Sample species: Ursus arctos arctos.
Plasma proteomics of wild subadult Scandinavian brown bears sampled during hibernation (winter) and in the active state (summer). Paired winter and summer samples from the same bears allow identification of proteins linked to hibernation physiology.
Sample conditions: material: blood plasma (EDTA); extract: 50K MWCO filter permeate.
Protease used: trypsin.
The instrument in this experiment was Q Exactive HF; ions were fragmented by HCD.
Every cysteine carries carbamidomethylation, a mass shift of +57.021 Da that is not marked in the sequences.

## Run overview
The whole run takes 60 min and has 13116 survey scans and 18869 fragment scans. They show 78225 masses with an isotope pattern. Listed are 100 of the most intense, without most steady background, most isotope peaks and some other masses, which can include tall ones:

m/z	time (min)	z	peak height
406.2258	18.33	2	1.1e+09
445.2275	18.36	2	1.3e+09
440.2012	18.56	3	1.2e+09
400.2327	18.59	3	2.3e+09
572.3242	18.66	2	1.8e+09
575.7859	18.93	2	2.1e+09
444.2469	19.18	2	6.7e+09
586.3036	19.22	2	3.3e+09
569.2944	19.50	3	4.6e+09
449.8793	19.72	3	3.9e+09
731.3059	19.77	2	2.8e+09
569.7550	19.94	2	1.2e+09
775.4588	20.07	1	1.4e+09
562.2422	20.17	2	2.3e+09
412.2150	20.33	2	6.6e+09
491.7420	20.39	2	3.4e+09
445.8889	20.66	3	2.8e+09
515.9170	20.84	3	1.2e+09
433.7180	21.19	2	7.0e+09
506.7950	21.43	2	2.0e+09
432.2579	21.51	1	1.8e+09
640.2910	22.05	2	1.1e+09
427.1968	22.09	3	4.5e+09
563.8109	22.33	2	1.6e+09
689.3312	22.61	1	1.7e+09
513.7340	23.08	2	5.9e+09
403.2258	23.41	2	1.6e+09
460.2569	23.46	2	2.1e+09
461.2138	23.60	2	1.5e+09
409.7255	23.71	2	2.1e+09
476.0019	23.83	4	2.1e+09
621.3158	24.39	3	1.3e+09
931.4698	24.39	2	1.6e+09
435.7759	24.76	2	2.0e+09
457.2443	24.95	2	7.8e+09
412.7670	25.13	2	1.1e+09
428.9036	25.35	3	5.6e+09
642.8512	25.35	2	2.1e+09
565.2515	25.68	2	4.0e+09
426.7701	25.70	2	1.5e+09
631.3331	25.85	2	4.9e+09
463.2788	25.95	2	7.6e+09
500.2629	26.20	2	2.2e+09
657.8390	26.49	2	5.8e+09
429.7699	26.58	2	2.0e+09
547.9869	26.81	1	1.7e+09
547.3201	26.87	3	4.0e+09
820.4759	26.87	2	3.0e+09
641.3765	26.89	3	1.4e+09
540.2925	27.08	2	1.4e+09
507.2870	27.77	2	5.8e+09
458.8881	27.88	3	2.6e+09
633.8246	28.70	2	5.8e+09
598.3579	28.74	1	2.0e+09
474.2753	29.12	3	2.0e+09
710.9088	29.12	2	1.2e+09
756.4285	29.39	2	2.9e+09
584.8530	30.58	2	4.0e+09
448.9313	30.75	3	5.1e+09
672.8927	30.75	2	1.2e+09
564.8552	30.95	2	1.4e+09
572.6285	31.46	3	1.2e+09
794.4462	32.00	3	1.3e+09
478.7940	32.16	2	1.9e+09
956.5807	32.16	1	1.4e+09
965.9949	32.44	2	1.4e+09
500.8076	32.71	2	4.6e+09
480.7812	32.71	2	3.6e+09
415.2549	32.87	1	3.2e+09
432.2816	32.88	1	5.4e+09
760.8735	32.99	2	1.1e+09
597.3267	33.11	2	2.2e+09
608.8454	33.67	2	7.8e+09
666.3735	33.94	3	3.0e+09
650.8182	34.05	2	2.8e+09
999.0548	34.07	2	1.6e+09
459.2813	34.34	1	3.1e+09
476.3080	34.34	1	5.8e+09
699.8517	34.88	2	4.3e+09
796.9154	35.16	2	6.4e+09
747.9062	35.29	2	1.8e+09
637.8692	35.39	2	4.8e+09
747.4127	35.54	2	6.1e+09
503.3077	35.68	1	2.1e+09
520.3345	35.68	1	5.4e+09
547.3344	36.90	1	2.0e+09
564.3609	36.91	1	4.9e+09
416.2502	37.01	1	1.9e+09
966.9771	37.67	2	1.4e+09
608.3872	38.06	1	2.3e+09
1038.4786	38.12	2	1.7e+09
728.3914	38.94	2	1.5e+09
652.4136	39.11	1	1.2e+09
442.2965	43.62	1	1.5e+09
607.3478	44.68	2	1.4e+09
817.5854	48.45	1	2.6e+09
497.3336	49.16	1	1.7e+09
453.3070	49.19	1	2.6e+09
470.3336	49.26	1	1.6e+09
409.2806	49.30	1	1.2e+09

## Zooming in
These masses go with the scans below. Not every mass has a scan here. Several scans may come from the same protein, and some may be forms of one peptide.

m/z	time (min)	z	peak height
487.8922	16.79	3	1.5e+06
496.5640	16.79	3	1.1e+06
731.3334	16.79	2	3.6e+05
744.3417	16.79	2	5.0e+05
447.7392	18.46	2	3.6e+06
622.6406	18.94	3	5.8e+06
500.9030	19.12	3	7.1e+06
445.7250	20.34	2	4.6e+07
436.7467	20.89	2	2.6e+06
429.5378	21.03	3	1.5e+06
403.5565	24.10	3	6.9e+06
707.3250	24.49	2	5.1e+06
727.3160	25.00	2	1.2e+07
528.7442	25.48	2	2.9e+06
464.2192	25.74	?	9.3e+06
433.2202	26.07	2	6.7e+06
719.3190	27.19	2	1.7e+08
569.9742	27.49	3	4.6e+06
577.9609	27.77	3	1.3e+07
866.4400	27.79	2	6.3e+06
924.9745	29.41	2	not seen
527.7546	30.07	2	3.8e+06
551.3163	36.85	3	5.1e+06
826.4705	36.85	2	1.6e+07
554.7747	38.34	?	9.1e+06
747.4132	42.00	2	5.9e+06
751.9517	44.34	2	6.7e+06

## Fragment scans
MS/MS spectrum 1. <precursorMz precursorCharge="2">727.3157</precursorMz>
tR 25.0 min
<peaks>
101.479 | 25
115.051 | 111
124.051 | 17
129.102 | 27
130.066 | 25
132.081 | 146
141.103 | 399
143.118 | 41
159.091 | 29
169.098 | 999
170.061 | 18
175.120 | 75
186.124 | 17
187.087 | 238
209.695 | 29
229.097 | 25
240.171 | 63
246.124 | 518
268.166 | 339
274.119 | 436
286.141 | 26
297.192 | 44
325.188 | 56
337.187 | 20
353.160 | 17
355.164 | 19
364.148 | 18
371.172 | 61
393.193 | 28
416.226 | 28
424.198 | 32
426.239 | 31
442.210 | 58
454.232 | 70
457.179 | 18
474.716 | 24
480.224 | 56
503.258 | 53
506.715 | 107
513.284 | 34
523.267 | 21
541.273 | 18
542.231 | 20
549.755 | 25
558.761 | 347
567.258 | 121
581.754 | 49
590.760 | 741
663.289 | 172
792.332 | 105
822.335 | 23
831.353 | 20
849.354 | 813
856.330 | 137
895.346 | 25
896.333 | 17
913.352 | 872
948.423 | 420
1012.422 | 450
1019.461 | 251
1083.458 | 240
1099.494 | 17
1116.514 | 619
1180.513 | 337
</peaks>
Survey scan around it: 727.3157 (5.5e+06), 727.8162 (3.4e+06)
Leading candidate: SWPAVGECSSAM(ox)R
Match confidence: 0.99
Next best: none found
From: Hemopexin (HPX, A0A452SJY2, Ursus americanus)
Fragment matches: 175.120 y1; 393.193 y3; 480.224 y4; 567.258 y5; 364.148 y6++; 856.330 y7; 913.352 y8; 457.179 y8++; 1012.422 y9; 506.715 y9++; 1083.458 y10; 542.231 y10++; 1180.513 y11; 590.760 y11++; 274.119 b2; 371.172 b3; 442.210 b4; 541.273 b5; 416.226 y4-CH4SO; 503.258 y5-CH4SO; 663.289 y6-CH4SO; 792.332 y7-CH4SO; 849.354 y8-CH4SO; 895.346 y8-H2O; 896.333 y8-NH3; 948.423 y9-CH4SO; 474.716 y9-CH4SO++; 1019.461 y10-CH4SO; 1116.514 y11-CH4SO; 558.761 y11-CH4SO++; 581.754 y11-H2O++; 353.160 b3-H2O; 424.198 b4-H2O; 523.267 b5-H2O; 246.124 a2; 513.284 a5; 141.103 int PA-CO; 169.098 int PA; 268.166 int PAV; 286.141 int VGE; 325.188 int PAVG; 454.232 int PAVGE; 159.091 Imm-W

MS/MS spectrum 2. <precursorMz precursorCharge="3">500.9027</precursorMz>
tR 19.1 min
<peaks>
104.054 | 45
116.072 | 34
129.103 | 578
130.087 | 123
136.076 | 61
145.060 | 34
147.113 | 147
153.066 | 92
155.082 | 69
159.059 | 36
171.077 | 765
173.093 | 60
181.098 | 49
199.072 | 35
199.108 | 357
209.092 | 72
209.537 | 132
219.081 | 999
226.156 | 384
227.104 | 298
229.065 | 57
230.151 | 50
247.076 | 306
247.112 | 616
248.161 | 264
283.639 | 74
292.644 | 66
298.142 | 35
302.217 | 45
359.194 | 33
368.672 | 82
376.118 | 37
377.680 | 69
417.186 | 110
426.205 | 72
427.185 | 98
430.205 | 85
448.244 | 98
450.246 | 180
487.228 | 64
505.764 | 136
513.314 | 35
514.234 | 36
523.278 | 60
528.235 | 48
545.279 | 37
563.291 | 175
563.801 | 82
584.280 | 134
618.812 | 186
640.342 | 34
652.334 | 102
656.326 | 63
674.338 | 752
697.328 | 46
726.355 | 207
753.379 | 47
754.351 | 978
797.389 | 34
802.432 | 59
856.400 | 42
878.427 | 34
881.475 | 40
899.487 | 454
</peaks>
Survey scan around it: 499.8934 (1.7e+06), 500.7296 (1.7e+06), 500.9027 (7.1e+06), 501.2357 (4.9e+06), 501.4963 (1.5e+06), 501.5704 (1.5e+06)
Leading candidate: DMEPEPKPEAETK
Match confidence: 0.99
Next best: none found
From: Apolipoprotein E (APOE, A0A384BKM2, Ursus maritimus)
Fragment matches: 147.113 y1; 248.161 y2; 448.244 y4; 674.338 y6; 802.432 y7; 899.487 y8; 450.246 y8++; 563.291 y10++; 247.076 b2; 376.118 b3; 129.103 y1-H2O; 130.087 y1-NH3; 230.151 y2-H2O; 116.072 y2-NH3++; 359.194 y3-H2O; 656.326 y6-H2O; 881.475 y8-H2O; 505.764 y9-H2O++; 618.812 y11-H2O++; 229.065 b2-H2O; 219.081 a2; 298.142 int PEA; 427.185 int PEAE; 528.235 int PEAET; 652.334 int PKPEAE; 104.054 Imm-M

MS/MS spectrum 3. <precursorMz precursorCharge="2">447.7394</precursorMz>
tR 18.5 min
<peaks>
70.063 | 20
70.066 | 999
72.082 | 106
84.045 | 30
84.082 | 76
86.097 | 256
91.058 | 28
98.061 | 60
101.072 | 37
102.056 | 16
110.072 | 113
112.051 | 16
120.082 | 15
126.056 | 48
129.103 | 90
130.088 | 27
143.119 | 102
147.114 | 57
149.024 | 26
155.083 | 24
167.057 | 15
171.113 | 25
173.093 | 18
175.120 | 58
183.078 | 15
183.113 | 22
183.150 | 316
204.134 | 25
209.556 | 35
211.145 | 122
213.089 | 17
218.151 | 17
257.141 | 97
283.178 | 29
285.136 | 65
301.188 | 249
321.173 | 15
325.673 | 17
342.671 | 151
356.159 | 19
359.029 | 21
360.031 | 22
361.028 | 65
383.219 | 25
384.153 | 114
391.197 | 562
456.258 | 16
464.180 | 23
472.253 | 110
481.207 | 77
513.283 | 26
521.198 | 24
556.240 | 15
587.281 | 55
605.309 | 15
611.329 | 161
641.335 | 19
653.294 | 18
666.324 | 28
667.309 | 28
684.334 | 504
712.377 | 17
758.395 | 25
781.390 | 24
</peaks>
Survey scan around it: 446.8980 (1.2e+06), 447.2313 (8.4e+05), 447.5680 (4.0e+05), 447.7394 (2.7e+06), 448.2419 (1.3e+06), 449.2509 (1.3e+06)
Leading candidate: LPPDGNPGK
Match confidence: 0.99
Next best: none found
From: Hemopexin (HPX, A0A452SJY2, Ursus americanus)
Fragment matches: 147.114 y1; 204.134 y2; 301.188 y3; 472.253 y5; 587.281 y6; 684.334 y7; 342.671 y7++; 781.390 y8; 391.197 y8++; 211.145 b2; 129.103 y1-H2O; 130.088 y1-NH3; 283.178 y3-H2O; 285.136 y6-H2O++; 666.324 y7-H2O; 667.309 y7-NH3; 183.150 a2; 155.083 int PG; 213.089 int PD; 384.153 int PDGN; 481.207 int PPDGN; 70.066 Imm-P; 84.082 Imm-K-NH3; 86.097 Imm-L/I

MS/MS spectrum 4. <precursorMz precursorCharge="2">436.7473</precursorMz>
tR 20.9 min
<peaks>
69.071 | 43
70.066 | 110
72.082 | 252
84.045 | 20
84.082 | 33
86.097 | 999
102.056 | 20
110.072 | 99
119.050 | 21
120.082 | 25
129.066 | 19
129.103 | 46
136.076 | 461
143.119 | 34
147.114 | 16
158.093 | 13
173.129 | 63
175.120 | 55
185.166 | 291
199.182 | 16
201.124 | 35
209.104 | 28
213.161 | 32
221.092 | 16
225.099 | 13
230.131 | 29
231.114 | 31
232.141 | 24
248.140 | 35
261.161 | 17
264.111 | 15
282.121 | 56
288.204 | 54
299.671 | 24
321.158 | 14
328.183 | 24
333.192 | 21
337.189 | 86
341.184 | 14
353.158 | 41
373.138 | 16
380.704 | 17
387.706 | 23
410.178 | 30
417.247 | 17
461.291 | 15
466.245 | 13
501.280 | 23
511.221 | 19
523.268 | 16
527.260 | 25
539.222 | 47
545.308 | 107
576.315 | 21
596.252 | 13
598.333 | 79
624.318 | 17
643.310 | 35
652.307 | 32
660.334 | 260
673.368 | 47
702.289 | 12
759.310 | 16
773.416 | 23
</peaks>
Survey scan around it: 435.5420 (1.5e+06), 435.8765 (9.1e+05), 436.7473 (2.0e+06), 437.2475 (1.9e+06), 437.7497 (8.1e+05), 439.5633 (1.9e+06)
Leading candidate: VIN(deam)QELR
Match confidence: 0.99
Next best: none found
From: Apolipoprotein D (APOD, A0A452RAE8, Ursus americanus)
Fragment matches: 175.120 y1; 288.204 y2; 417.247 y3; 545.308 y4; 660.334 y5; 773.416 y6; 213.161 b2; 328.183 b3; 158.093 y1-NH3; 643.310 y5-NH3; 185.166 a2; 373.138 int N(deam)QE; 72.082 Imm-V; 84.045 Imm-E-H2O; 86.097 Imm-L/I; 102.056 Imm-E

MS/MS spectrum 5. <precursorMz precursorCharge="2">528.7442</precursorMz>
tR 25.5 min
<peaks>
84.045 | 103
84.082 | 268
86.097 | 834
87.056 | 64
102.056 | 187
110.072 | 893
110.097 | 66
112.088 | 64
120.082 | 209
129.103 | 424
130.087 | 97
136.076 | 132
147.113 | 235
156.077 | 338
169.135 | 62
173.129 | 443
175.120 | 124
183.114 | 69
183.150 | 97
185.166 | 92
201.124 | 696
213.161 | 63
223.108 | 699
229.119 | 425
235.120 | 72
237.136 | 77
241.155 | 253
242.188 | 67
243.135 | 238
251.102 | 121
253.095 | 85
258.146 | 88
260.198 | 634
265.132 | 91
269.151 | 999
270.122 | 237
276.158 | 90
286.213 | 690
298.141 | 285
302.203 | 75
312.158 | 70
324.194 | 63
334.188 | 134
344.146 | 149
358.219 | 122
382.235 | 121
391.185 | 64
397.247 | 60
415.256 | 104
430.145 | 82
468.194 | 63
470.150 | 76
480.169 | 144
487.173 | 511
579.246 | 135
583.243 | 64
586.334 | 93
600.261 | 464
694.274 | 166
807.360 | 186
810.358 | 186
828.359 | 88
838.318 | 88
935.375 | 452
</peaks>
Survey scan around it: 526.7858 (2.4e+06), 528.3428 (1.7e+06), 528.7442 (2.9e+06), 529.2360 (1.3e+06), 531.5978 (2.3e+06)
Leading candidate: VES(fo)LLGCNH
Match confidence: 0.85
Next best: none found
From: Hemopexin (HPX, A0A452SJY2, Ursus americanus)
Fragment matches: 156.077 y1; 270.122 y2; 430.145 y3; 487.173 y4; 600.261 y5; 828.359 y7; 229.119 b2; 344.146 b3; 253.095 y2-NH3; 470.150 y4-NH3; 810.358 y7-H2O; 201.124 a2; 84.045 Imm-E-H2O; 86.097 Imm-L/I; 87.056 Imm-N; 102.056 Imm-E; 110.072 Imm-H

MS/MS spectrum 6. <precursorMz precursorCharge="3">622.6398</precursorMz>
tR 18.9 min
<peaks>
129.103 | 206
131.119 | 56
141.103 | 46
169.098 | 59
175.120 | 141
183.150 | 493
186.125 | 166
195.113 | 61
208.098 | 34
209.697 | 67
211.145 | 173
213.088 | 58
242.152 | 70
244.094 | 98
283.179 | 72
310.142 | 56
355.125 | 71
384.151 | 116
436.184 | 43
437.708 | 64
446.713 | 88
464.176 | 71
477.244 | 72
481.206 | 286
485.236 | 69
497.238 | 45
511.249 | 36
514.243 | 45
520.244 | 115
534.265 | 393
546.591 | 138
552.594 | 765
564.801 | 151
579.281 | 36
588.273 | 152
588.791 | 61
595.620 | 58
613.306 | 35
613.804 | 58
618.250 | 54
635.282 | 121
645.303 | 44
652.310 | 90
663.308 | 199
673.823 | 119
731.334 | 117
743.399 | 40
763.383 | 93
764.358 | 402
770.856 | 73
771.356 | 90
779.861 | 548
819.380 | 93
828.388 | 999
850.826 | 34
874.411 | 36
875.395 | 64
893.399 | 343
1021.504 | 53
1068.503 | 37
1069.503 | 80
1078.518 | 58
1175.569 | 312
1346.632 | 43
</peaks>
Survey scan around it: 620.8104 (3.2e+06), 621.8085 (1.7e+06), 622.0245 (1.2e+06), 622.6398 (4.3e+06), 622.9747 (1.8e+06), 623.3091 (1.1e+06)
Leading candidate: PLPPDGNPGKETEGGSGTR
Match confidence: 0.99
Next best: none found
From: Hemopexin (HPX, A0A452SJY2, Ursus americanus)
Fragment matches: 175.120 y1; 477.244 y5; 534.265 y6; 663.308 y7; 764.358 y8; 893.399 y9; 1021.504 y10; 511.249 y10++; 1078.518 y11; 1175.569 y12; 1346.632 y14; 673.823 y14++; 731.334 y15++; 779.861 y16++; 520.244 y16+++; 828.388 y17++; 552.594 y17+++; 211.145 b2; 875.395 y9-H2O; 579.281 y12-H2O++; 770.856 y16-H2O++; 819.380 y17-H2O++; 183.150 a2; 186.125 int GK; 195.113 int PP; 213.088 int PD; 244.094 int EGG; 283.179 int PGK; 310.142 int PPD; 384.151 int PDGN; 481.206 int PPDGN; 771.356 y16-H2O++ 13C

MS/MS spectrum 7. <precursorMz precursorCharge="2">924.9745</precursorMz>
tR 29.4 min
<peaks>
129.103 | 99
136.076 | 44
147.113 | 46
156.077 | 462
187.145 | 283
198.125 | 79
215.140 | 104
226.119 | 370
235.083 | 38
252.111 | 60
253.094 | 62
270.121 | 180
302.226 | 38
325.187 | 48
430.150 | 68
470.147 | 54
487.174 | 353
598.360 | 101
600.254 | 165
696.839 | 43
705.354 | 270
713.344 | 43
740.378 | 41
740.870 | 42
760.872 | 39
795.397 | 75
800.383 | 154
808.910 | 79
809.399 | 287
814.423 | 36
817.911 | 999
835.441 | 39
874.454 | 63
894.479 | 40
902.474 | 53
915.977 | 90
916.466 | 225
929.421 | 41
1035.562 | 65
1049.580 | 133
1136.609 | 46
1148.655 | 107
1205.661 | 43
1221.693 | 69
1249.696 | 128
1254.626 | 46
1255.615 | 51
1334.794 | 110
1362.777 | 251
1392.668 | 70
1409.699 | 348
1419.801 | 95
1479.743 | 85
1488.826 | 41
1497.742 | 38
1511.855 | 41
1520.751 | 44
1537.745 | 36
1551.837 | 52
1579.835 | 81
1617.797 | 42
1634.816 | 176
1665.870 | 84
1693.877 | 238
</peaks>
Compared with scan 5, this peptide measures about 792.46 Da heavier. Recurring here: scan 5's y1, y2, y3, y4 and y5. Moved by the same mass: scan 5's b3 to 1136.609 (b10 here).
Leading candidate: TLPQPQRVESLLGCNH
Match confidence: 0.99
Next best: none found
From: Hemopexin (HPX, A0A452SJY2, Ursus americanus)
Fragment matches: 156.077 y1; 270.121 y2; 430.150 y3; 487.174 y4; 600.254 y5; 713.344 y6; 800.383 y7; 929.421 y8; 1409.699 y12; 705.354 y12++; 1634.816 y14; 817.911 y14++; 874.454 y15++; 215.140 b2; 1049.580 b9; 1136.609 b10; 1249.696 b11; 1362.777 b12; 1419.801 b13; 1579.835 b14; 1693.877 b15; 252.111 y2-H2O; 253.094 y2-NH3; 470.147 y4-NH3; 1392.668 y12-NH3; 696.839 y12-NH3++; 760.872 y13-NH3++; 1617.797 y14-NH3; 808.910 y14-H2O++; 809.399 y14-NH3++; 187.145 a2; 1221.693 a11; 1334.794 a12; 1551.837 a14; 915.977 precursor-H2O++; 916.466 precursor-NH3++; 198.125 int PQ-CO; 226.119 int PQ

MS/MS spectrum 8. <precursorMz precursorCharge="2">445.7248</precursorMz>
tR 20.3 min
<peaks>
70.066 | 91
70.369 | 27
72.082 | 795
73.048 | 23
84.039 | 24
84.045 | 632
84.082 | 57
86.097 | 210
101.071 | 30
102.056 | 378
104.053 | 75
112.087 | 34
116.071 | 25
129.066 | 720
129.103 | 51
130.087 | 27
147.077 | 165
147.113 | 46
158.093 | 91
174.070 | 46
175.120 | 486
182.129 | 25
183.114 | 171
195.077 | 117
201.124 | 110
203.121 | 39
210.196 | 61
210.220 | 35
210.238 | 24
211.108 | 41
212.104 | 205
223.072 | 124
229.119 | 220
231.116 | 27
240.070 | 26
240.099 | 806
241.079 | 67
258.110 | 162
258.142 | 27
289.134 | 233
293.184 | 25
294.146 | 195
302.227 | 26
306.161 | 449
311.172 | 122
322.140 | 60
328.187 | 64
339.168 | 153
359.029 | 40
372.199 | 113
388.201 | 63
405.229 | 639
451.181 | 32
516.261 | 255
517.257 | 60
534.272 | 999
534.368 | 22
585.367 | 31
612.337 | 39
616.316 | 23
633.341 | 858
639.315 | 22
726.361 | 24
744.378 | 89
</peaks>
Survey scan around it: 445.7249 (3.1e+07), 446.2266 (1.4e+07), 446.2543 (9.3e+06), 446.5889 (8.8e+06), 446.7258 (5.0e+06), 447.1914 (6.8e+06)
Leading candidate: EQVEVMR
Match confidence: 0.95
Next best: none found
From: Apolipoprotein E (APOE, A0A384BKM2, Ursus maritimus)
Fragment matches: 175.120 y1; 306.161 y2; 405.229 y3; 534.272 y4; 633.341 y5; 258.110 b2; 158.093 y1-NH3; 289.134 y2-NH3; 388.201 y3-NH3; 516.261 y4-H2O; 616.316 y5-NH3; 744.378 y6-NH3; 372.199 y6-H2O++; 240.099 b2-H2O; 339.168 b3-H2O; 102.056 a1; 201.124 int VE-CO; 203.121 int VM-CO; 211.108 int VE-H2O; 229.119 int VE; 231.116 int VM; 328.187 int VEV; 72.082 Imm-V; 84.045 Imm-E-H2O; 101.071 Imm-Q; 104.053 Imm-M; 112.087 Imm-R-NH3

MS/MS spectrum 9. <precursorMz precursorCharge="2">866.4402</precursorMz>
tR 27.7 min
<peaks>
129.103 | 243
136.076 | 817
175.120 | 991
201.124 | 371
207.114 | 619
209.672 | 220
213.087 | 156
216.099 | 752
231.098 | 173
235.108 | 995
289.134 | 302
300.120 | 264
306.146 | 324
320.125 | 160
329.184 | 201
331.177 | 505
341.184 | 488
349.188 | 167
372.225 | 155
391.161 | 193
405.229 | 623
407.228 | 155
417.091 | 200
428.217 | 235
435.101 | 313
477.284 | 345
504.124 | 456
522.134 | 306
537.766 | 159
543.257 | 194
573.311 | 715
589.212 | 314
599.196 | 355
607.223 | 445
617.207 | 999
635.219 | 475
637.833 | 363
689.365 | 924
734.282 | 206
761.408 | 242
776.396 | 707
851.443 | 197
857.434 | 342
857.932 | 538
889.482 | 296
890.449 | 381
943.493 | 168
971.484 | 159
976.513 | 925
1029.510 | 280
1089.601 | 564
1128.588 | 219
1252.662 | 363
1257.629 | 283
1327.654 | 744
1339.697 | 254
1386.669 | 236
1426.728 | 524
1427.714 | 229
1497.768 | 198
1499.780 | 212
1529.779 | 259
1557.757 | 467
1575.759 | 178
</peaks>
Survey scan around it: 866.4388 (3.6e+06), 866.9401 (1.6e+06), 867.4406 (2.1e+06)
Leading candidate: SQLEEVREQVEVMR
Match confidence: 0.99
Next best: none found
From: Apolipoprotein E (APOE, A0A384BKM2, Ursus maritimus)
Fragment matches: 175.120 y1; 405.229 y3; 761.408 y6; 890.449 y7; 573.311 y9++; 637.833 y10++; 216.099 b2; 329.184 b3; 971.484 b8; 1327.654 b11; 1426.728 b12; 1557.757 b13; 289.134 y2-NH3; 1029.510 y8-NH3; 1128.588 y9-NH3; 1257.629 y10-NH3; 1386.669 y11-NH3; 943.493 a8; 1529.779 a13; 857.434 precursor-H2O++; 857.932 precursor-NH3++

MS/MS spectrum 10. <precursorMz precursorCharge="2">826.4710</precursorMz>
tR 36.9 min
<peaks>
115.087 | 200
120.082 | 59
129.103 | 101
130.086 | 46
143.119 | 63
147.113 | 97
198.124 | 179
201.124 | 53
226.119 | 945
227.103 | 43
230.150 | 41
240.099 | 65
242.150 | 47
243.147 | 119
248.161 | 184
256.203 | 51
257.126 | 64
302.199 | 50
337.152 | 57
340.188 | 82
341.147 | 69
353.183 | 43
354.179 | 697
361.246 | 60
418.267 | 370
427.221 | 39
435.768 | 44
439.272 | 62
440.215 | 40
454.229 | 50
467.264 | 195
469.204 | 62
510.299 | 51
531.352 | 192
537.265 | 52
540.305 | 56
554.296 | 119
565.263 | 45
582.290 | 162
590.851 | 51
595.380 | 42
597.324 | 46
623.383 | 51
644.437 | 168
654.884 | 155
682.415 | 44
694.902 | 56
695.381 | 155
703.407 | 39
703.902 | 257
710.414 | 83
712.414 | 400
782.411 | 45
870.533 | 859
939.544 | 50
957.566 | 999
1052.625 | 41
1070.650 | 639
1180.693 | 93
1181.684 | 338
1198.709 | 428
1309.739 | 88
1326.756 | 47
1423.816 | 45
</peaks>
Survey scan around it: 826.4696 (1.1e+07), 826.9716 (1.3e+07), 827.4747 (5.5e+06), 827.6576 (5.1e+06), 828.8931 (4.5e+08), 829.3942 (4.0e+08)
Leading candidate: LDPQQLSPELLGLTK
Match confidence: 0.99
Next best: none found
From: Peptidoglycan recognition protein 2 (PGLYRP2, A0A452SWB4, Ursus americanus)
Fragment matches: 147.113 y1; 248.161 y2; 361.246 y3; 418.267 y4; 531.352 y5; 644.437 y6; 870.533 y8; 435.768 y8++; 957.566 y9; 1070.650 y10; 1198.709 y11; 1326.756 y12; 1423.816 y13; 712.414 y13++; 454.229 b4; 582.290 b5; 695.381 b6; 782.411 b7; 129.103 y1-H2O; 130.086 y1-NH3; 230.150 y2-H2O; 1180.693 y11-H2O; 1181.684 y11-NH3; 590.851 y11-H2O++; 1309.739 y12-NH3; 654.884 y12-H2O++; 703.407 y13-H2O++; 703.902 y13-NH3++; 565.263 b5-NH3; 201.124 a2; 554.296 a5; 198.124 int PQ-CO; 226.119 int PQ; 227.103 int PE; 242.150 int QL; 257.126 int QQ; 340.188 int PEL; 341.147 int DPQ; 354.179 int PQQ; 427.221 int LSPE; 467.264 int PQQL; 469.204 int DPQQ; 623.383 int PELLGL

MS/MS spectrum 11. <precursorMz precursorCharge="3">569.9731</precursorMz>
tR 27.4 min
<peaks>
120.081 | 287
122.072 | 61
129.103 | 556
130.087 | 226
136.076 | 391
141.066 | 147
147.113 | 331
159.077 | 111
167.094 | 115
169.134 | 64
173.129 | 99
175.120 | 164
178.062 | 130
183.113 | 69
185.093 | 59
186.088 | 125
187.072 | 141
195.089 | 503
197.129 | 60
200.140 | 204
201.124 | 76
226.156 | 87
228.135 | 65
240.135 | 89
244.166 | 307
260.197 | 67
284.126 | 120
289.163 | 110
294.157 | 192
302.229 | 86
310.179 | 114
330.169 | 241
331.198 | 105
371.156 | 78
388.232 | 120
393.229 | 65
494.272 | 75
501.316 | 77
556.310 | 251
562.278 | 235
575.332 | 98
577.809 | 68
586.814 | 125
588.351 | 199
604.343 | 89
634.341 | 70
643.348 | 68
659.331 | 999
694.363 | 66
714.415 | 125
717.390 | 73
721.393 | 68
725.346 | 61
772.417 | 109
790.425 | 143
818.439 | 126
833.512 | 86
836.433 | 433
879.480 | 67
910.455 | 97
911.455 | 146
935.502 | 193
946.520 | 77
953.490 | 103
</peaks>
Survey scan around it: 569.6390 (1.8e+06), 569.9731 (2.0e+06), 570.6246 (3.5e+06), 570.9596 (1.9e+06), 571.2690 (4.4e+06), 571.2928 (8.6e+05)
Leading candidate: AALHTVQDVLPGCAVR at M+1
Match confidence: 0.99
Next best: none found
From: Peptidoglycan recognition protein 2 (PGLYRP2, A0A452SWB4, Ursus americanus)
Fragment matches: 175.120 y1; 562.278 y5; 659.331 y6; 330.169 y6++; 772.417 y7; 818.439 y15++; 393.229 b4; 494.272 b5; 721.393 b7; 836.433 b8; 935.502 b9; 575.332 b6-H2O

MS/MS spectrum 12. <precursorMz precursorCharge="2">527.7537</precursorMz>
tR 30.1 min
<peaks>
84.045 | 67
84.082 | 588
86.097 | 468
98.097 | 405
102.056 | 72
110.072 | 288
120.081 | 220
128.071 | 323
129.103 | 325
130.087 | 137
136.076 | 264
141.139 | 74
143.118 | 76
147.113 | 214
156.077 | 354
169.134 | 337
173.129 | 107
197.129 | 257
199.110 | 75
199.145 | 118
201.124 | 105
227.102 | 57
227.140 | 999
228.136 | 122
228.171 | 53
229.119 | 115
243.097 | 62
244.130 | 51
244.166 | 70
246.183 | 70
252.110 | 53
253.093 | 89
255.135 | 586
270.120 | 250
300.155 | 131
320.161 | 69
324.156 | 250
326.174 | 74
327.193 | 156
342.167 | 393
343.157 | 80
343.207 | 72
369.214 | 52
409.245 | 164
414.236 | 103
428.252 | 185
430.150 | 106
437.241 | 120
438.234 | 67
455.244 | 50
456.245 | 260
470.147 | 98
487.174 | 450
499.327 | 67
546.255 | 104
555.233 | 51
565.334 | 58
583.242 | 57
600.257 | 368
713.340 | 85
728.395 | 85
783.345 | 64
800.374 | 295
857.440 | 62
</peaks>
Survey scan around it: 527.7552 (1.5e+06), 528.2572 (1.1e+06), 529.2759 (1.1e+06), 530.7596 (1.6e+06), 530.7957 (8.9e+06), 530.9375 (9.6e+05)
Relative to scan 5, this peptide measures about 1.98 Da lighter. Recurring here: scan 5's y1, y2, y3, y4 and y5. Shifted by that mass: scan 5's b3 to 342.167.
Leading candidate: (+26)-VESLLGCNH
Match confidence: 0.90
Next best: none found
From: Hemopexin (HPX, A0A452SJY2, Ursus americanus)
Fragment matches: 156.077 y1; 270.120 y2; 430.150 y3; 487.174 y4; 600.257 y5; 713.340 y6; 800.374 y7; 255.135 b2; 342.167 b3; 252.110 y2-H2O; 253.093 y2-NH3; 470.147 y4-NH3; 783.345 y7-NH3; 324.156 b3-H2O; 437.241 b4-H2O; 98.097 a1; 227.140 a2; 173.129 int SL-CO; 201.124 int SL; 84.045 Imm-E-H2O; 86.097 Imm-L/I; 102.056 Imm-E; 110.072 Imm-H

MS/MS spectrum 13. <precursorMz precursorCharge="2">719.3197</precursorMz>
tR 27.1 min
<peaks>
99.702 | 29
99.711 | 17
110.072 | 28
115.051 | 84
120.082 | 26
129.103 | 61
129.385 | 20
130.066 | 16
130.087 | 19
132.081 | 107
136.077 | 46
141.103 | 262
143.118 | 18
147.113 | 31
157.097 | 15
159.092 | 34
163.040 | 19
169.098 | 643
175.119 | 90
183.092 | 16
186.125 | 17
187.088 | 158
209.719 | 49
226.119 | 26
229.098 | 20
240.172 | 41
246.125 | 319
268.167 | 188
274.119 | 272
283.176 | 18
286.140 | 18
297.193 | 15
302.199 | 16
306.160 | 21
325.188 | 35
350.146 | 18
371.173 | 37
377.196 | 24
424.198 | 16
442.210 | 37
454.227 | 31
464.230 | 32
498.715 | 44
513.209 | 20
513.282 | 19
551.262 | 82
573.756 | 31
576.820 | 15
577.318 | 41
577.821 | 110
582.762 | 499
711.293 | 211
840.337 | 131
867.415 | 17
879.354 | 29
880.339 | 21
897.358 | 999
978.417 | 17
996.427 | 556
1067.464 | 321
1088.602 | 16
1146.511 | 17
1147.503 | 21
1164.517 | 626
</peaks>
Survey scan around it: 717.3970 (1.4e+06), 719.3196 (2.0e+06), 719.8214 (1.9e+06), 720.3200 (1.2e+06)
Against scan 1, the neutral mass is about 15.99 Da lighter. Shared peaks include scan 1's b2, b3, b4 and y1. Moved by the same mass: that scan's y3 to 377.196, y4 to 464.230, y5 to 551.262, y7 to 840.337, y8 to 897.358.
Leading candidate: SWPAVGECSSAMR
Match confidence: 0.99
Next best: none found
From: Hemopexin (HPX, A0A452SJY2, Ursus americanus)
Fragment matches: 175.119 y1; 306.160 y2; 377.196 y3; 464.230 y4; 551.262 y5; 711.293 y6; 840.337 y7; 897.358 y8; 996.427 y9; 498.715 y9++; 1067.464 y10; 1164.517 y11; 582.762 y11++; 274.119 b2; 371.173 b3; 442.210 b4; 879.354 y8-H2O; 880.339 y8-NH3; 978.417 y9-H2O; 1146.511 y11-H2O; 573.756 y11-H2O++; 424.198 b4-H2O; 246.125 a2; 129.103 int VG-CO; 141.103 int PA-CO; 157.097 int VG; 169.098 int PA; 268.167 int PAV; 286.140 int VGE; 325.188 int PAVG; 159.092 Imm-W

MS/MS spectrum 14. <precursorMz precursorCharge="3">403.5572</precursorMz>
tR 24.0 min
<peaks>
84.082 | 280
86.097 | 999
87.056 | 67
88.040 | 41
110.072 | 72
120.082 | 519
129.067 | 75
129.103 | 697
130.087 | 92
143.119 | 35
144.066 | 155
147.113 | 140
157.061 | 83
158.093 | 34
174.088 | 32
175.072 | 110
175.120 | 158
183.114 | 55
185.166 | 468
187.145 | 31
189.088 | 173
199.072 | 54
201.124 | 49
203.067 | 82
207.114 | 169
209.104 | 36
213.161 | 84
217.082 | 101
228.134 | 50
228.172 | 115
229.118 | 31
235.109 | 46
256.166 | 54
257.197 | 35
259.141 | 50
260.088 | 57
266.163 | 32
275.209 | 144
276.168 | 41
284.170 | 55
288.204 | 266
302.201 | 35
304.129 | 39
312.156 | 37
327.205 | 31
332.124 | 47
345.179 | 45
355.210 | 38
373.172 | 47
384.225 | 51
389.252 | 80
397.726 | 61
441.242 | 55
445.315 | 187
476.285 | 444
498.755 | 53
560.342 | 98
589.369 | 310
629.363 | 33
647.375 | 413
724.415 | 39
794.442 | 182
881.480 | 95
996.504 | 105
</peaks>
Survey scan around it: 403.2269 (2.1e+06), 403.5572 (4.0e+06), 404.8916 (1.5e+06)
Leading candidate: unknown

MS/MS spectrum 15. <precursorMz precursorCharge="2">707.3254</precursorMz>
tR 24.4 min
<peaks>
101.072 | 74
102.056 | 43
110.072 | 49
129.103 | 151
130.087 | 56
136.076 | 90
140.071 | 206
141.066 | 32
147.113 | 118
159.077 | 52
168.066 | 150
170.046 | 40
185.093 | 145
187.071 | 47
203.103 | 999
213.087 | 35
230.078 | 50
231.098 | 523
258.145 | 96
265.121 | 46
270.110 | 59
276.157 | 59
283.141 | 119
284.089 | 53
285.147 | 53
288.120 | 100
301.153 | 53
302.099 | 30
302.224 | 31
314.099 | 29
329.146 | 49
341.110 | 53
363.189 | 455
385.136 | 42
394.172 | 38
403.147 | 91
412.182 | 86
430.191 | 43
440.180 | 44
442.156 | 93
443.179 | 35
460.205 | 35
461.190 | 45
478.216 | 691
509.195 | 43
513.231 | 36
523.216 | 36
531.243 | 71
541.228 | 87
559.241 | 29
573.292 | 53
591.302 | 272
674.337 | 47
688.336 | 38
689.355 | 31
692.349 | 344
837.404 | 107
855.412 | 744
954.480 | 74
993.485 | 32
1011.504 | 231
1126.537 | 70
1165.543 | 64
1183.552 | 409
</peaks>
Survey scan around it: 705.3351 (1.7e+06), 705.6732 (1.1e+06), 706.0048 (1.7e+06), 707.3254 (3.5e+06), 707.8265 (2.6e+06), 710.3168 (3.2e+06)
Leading candidate: TEGDGVYTLN(deam)SEK
Match confidence: 0.99
Next best: none found
From: Haptoglobin (A0A452S2W8, Ursus americanus)
Fragment matches: 147.113 y1; 276.157 y2; 363.189 y3; 478.216 y4; 591.302 y5; 692.349 y6; 855.412 y7; 954.480 y8; 1011.504 y9; 1126.537 y10; 1183.552 y11; 231.098 b2; 288.120 b3; 403.147 b4; 559.241 b6; 129.103 y1-H2O; 130.087 y1-NH3; 258.145 y2-H2O; 460.205 y4-H2O; 461.190 y4-NH3; 573.292 y5-H2O; 674.337 y6-H2O; 837.404 y7-H2O; 993.485 y9-H2O; 1165.543 y11-H2O; 213.087 b2-H2O; 270.110 b3-H2O; 385.136 b4-H2O; 442.156 b5-H2O; 541.228 b6-H2O; 203.103 a2; 531.243 a6; 159.077 int EG-CO; 187.071 int EG; 230.078 int GDG; 265.121 int YT; 284.089 int EGD-H2O; 302.099 int EGD; 329.146 int GDGV; 102.056 Imm-E; 136.076 Imm-Y

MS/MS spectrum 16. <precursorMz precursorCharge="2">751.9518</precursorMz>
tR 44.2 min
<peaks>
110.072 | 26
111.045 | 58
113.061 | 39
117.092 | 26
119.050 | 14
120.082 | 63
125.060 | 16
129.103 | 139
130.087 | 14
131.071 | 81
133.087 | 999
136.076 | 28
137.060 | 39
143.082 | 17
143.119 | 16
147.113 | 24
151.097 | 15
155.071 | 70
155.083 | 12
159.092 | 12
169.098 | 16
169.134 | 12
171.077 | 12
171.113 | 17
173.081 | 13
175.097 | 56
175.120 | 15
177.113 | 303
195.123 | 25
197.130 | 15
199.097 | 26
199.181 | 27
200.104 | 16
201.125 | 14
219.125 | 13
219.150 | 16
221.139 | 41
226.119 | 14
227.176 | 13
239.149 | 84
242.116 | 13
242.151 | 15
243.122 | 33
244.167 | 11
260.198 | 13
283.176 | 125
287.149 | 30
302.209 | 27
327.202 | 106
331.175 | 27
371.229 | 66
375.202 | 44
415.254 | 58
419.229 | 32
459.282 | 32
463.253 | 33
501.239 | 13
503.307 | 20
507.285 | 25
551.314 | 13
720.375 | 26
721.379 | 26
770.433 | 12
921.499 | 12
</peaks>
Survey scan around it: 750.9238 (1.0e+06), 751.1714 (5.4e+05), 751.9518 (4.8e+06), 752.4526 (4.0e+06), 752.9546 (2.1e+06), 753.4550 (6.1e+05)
Leading candidate: unassigned

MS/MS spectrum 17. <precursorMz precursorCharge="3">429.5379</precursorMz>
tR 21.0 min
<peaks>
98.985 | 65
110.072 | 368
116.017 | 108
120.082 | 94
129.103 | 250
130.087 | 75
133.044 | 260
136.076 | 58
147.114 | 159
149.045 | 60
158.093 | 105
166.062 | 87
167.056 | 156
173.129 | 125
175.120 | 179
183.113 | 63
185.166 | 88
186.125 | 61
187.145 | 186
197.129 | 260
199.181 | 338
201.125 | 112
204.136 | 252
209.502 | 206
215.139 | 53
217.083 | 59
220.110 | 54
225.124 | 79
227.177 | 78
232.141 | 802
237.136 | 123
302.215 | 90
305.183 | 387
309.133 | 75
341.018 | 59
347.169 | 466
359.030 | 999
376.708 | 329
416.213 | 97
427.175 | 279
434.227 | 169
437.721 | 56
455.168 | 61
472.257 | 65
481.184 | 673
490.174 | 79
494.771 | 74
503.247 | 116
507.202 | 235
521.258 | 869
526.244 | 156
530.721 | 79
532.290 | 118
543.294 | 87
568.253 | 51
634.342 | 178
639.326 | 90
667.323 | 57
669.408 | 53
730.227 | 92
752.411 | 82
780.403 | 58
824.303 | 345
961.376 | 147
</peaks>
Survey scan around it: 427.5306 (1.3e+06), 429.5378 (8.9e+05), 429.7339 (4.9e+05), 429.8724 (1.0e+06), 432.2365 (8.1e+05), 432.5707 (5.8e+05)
Leading candidate: LIVHN(-nh3)GYCDGR
Match confidence: 0.75
Next best: none found
From: Retinol-binding protein (RBP4, A0A8M1FFM9, Ursus maritimus), if the peptide is right
Fragment matches: 175.120 y1; 232.141 y2; 347.169 y3; 507.202 y4; 824.303 y7; 481.184 y8++; 530.721 y9++; 227.177 b2; 780.403 b7; 158.093 y1-NH3; 490.174 y4-NH3; 543.294 b5-NH3; 199.181 a2; 752.411 a7; 455.168 int HN(-nh3)GY; 110.072 Imm-H; 133.044 Imm-C(cam); 136.076 Imm-Y

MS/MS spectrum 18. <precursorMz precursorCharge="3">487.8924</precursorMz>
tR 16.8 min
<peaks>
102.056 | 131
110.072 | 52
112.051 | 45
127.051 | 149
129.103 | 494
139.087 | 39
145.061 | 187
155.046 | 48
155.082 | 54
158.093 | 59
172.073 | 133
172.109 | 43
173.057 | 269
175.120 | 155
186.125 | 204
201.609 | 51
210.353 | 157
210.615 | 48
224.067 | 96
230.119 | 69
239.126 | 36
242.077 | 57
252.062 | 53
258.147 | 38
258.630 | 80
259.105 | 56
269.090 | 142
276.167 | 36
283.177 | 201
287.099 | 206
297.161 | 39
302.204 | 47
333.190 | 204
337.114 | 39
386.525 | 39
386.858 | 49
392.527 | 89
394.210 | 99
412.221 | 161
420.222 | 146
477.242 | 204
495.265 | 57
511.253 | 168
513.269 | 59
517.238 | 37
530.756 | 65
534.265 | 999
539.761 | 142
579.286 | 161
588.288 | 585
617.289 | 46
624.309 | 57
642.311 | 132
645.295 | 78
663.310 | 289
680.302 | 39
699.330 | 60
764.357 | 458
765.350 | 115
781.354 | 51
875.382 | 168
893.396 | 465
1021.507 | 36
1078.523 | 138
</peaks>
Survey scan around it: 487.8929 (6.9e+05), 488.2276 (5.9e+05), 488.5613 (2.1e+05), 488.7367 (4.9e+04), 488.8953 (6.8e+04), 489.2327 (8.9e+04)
Compared with scan 6, this peptide measures about 404.24 Da lighter. Recurring here: scan 6's y5, y6, y7, y8, y9, y10, y10++ and y11.
Leading candidate: DGNPGKETEGGSGTR
Match confidence: 0.99
Next best: none found
From: Hemopexin (HPX, A0A452SJY2, Ursus americanus)
Fragment matches: 175.120 y1; 276.167 y2; 333.190 y3; 420.222 y4; 210.615 y4++; 477.242 y5; 239.126 y5++; 534.265 y6; 663.310 y7; 764.357 y8; 893.396 y9; 1021.507 y10; 511.253 y10++; 1078.523 y11; 539.761 y11++; 588.288 y12++; 392.527 y12+++; 173.057 b2; 287.099 b3; 158.093 y1-NH3; 201.609 y4-H2O++; 230.119 y5-H2O++; 517.238 y6-NH3; 258.630 y6-H2O++; 875.382 y9-H2O; 530.756 y11-H2O++; 579.286 y12-H2O++; 155.046 b2-H2O; 269.090 b3-H2O; 680.302 b7-H2O; 781.354 b8-H2O; 145.061 a2; 259.105 a3; 155.082 int PG; 172.073 int GN; 186.125 int GK; 258.147 int KE; 283.177 int PGK; 412.221 int PGKE; 513.269 int PGKET; 642.311 int PGKETE; 102.056 Imm-E

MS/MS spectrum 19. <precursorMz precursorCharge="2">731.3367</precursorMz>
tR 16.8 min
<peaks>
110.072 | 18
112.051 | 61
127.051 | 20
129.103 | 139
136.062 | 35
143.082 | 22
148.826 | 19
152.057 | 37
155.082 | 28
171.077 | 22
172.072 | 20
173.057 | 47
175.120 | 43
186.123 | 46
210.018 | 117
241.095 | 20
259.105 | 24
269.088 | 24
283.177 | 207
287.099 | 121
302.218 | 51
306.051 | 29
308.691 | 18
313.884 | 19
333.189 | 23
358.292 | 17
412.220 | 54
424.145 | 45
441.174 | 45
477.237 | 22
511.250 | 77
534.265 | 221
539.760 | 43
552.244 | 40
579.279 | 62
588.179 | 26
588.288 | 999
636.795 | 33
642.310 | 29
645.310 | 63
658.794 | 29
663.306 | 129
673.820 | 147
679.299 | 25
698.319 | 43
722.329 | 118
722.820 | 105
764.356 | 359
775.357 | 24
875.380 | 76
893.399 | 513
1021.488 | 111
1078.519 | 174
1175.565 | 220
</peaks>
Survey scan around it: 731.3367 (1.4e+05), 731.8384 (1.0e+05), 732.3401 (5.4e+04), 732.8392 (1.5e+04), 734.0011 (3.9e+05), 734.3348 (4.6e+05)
The same neutral mass as scan 18, in a different charge state and at about the same time. Shared peaks include scan 18's y7, y8, y9, y10, y10++, y11, y11++ and y12++.
Leading candidate: DGNPGKETEGGSGTR
Match confidence: 0.99
Next best: none found
From: Hemopexin (HPX, A0A452SJY2, Ursus americanus)
Fragment matches: 175.120 y1; 333.189 y3; 534.265 y6; 663.306 y7; 764.356 y8; 893.399 y9; 1021.488 y10; 511.250 y10++; 1078.519 y11; 539.760 y11++; 1175.565 y12; 588.288 y12++; 645.310 y13++; 673.820 y14++; 173.057 b2; 287.099 b3; 441.174 b5; 698.319 b7; 875.380 y9-H2O; 579.279 y12-H2O++; 636.795 y13-NH3++; 269.088 b3-H2O; 424.145 b5-NH3; 552.244 b6-NH3; 259.105 a3; 722.329 precursor-H2O++; 722.820 precursor-NH3++; 155.082 int PG; 172.072 int GN; 186.123 int GK; 283.177 int PGK; 412.220 int PGKE; 642.310 int PGKETE

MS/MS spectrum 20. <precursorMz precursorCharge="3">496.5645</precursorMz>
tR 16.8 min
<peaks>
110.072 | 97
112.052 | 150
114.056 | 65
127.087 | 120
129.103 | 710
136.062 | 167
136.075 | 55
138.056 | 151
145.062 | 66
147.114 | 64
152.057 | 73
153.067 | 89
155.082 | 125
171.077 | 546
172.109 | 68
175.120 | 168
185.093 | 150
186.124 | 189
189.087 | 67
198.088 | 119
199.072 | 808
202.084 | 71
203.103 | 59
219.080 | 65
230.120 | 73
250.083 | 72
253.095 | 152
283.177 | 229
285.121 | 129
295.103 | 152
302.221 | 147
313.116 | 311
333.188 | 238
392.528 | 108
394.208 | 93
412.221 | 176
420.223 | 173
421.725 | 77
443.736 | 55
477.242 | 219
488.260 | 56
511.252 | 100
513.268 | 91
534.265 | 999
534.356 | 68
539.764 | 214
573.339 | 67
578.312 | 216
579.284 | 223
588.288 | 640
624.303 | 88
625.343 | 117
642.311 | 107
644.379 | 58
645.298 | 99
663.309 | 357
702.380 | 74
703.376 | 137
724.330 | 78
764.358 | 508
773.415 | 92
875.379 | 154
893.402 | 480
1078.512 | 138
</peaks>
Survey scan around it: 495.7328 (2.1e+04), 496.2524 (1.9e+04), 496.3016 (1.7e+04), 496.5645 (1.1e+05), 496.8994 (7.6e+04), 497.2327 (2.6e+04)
Compared with scan 19, the neutral mass is about 26.01 Da heavier. The peaks in common include that scan's y6, y7, y8, y9, y10++, y11, y11++ and y12++. Shifted by that mass: that scan's b2 to 199.072, b3 to 313.116, b7 to 724.330.
Leading candidate: (+26)-DGNPGKETEGGSGTR
Match confidence: 0.85
Next best: none found
From: Hemopexin (HPX, A0A452SJY2, Ursus americanus)
Fragment matches: 175.120 y1; 333.188 y3; 420.223 y4; 477.242 y5; 534.265 y6; 663.309 y7; 764.358 y8; 893.402 y9; 511.252 y10++; 1078.512 y11; 539.764 y11++; 588.288 y12++; 392.528 y12+++; 199.072 b2; 313.116 b3; 724.330 b7; 230.120 y5-H2O++; 875.379 y9-H2O; 579.284 y12-H2O++; 295.103 b3-H2O; 114.056 a1; 171.077 a2; 285.121 a3; 127.087 int PG-CO; 145.062 int GS; 155.082 int PG; 186.124 int GK; 202.084 int GGS; 283.177 int PGK; 412.221 int PGKE; 513.268 int PGKET; 642.311 int PGKETE

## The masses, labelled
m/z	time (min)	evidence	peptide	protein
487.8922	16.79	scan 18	DGNPGKETEGGSGTR	HPX
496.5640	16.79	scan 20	(+26)-DGNPGKETEGGSGTR	HPX
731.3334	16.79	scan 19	DGNPGKETEGGSGTR	HPX
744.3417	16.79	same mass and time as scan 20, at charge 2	(+26)-DGNPGKETEGGSGTR	HPX
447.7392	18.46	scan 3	LPPDGNPGK	HPX
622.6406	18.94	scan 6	PLPPDGNPGKETEGGSGTR	HPX
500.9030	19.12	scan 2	DMEPEPKPEAETK	APOE
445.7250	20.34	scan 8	EQVEVMR	APOE
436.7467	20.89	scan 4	VIN(deam)QELR	APOD
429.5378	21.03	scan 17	LIVHN(-nh3)GYCDGR (uncertain)	RBP4, if the peptide is right
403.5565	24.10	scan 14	unassigned	-
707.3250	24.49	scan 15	TEGDGVYTLN(deam)SEK	Haptoglobin (A0A452S2W8)
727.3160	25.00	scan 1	SWPAVGECSSAM(ox)R	HPX
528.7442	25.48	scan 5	VES(fo)LLGCNH	HPX
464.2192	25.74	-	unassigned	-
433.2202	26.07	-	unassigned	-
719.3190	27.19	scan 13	SWPAVGECSSAMR	HPX
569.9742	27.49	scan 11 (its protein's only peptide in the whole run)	AALHTVQDVLPGCAVR at M+1	PGLYRP2 (rests on one peptide)
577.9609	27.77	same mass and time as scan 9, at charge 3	SQLEEVREQVEVMR	APOE
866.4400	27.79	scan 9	SQLEEVREQVEVMR	APOE
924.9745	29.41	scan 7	TLPQPQRVESLLGCNH	HPX
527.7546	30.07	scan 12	(+26)-VESLLGCNH	HPX
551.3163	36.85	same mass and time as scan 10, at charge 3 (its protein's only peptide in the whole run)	LDPQQLSPELLGLTK	PGLYRP2 (rests on one peptide)
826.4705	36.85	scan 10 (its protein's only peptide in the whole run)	LDPQQLSPELLGLTK	PGLYRP2 (rests on one peptide)
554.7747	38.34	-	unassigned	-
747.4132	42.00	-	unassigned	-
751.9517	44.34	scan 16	unassigned	-

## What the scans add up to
- Scans 1, 3, 5, 6, 7, 12, 13, 18, 19 and 20: 6 peptides of Hemopexin (HPX, A0A452SJY2, Ursus americanus). These scans cover residues 25-43, 183-195 and 449-464 of its 464 residues.
- Scans 2, 8 and 9: 3 peptides of Apolipoprotein E (APOE, A0A384BKM2, Ursus maritimus). These scans cover residues 19-31 and 251-264 of its 323 residues.
- Scans 10 and 11: 2 peptides of Peptidoglycan recognition protein 2 (PGLYRP2, A0A452SWB4, Ursus americanus). These scans cover residues 83-97 and 479-494 of its 629 residues.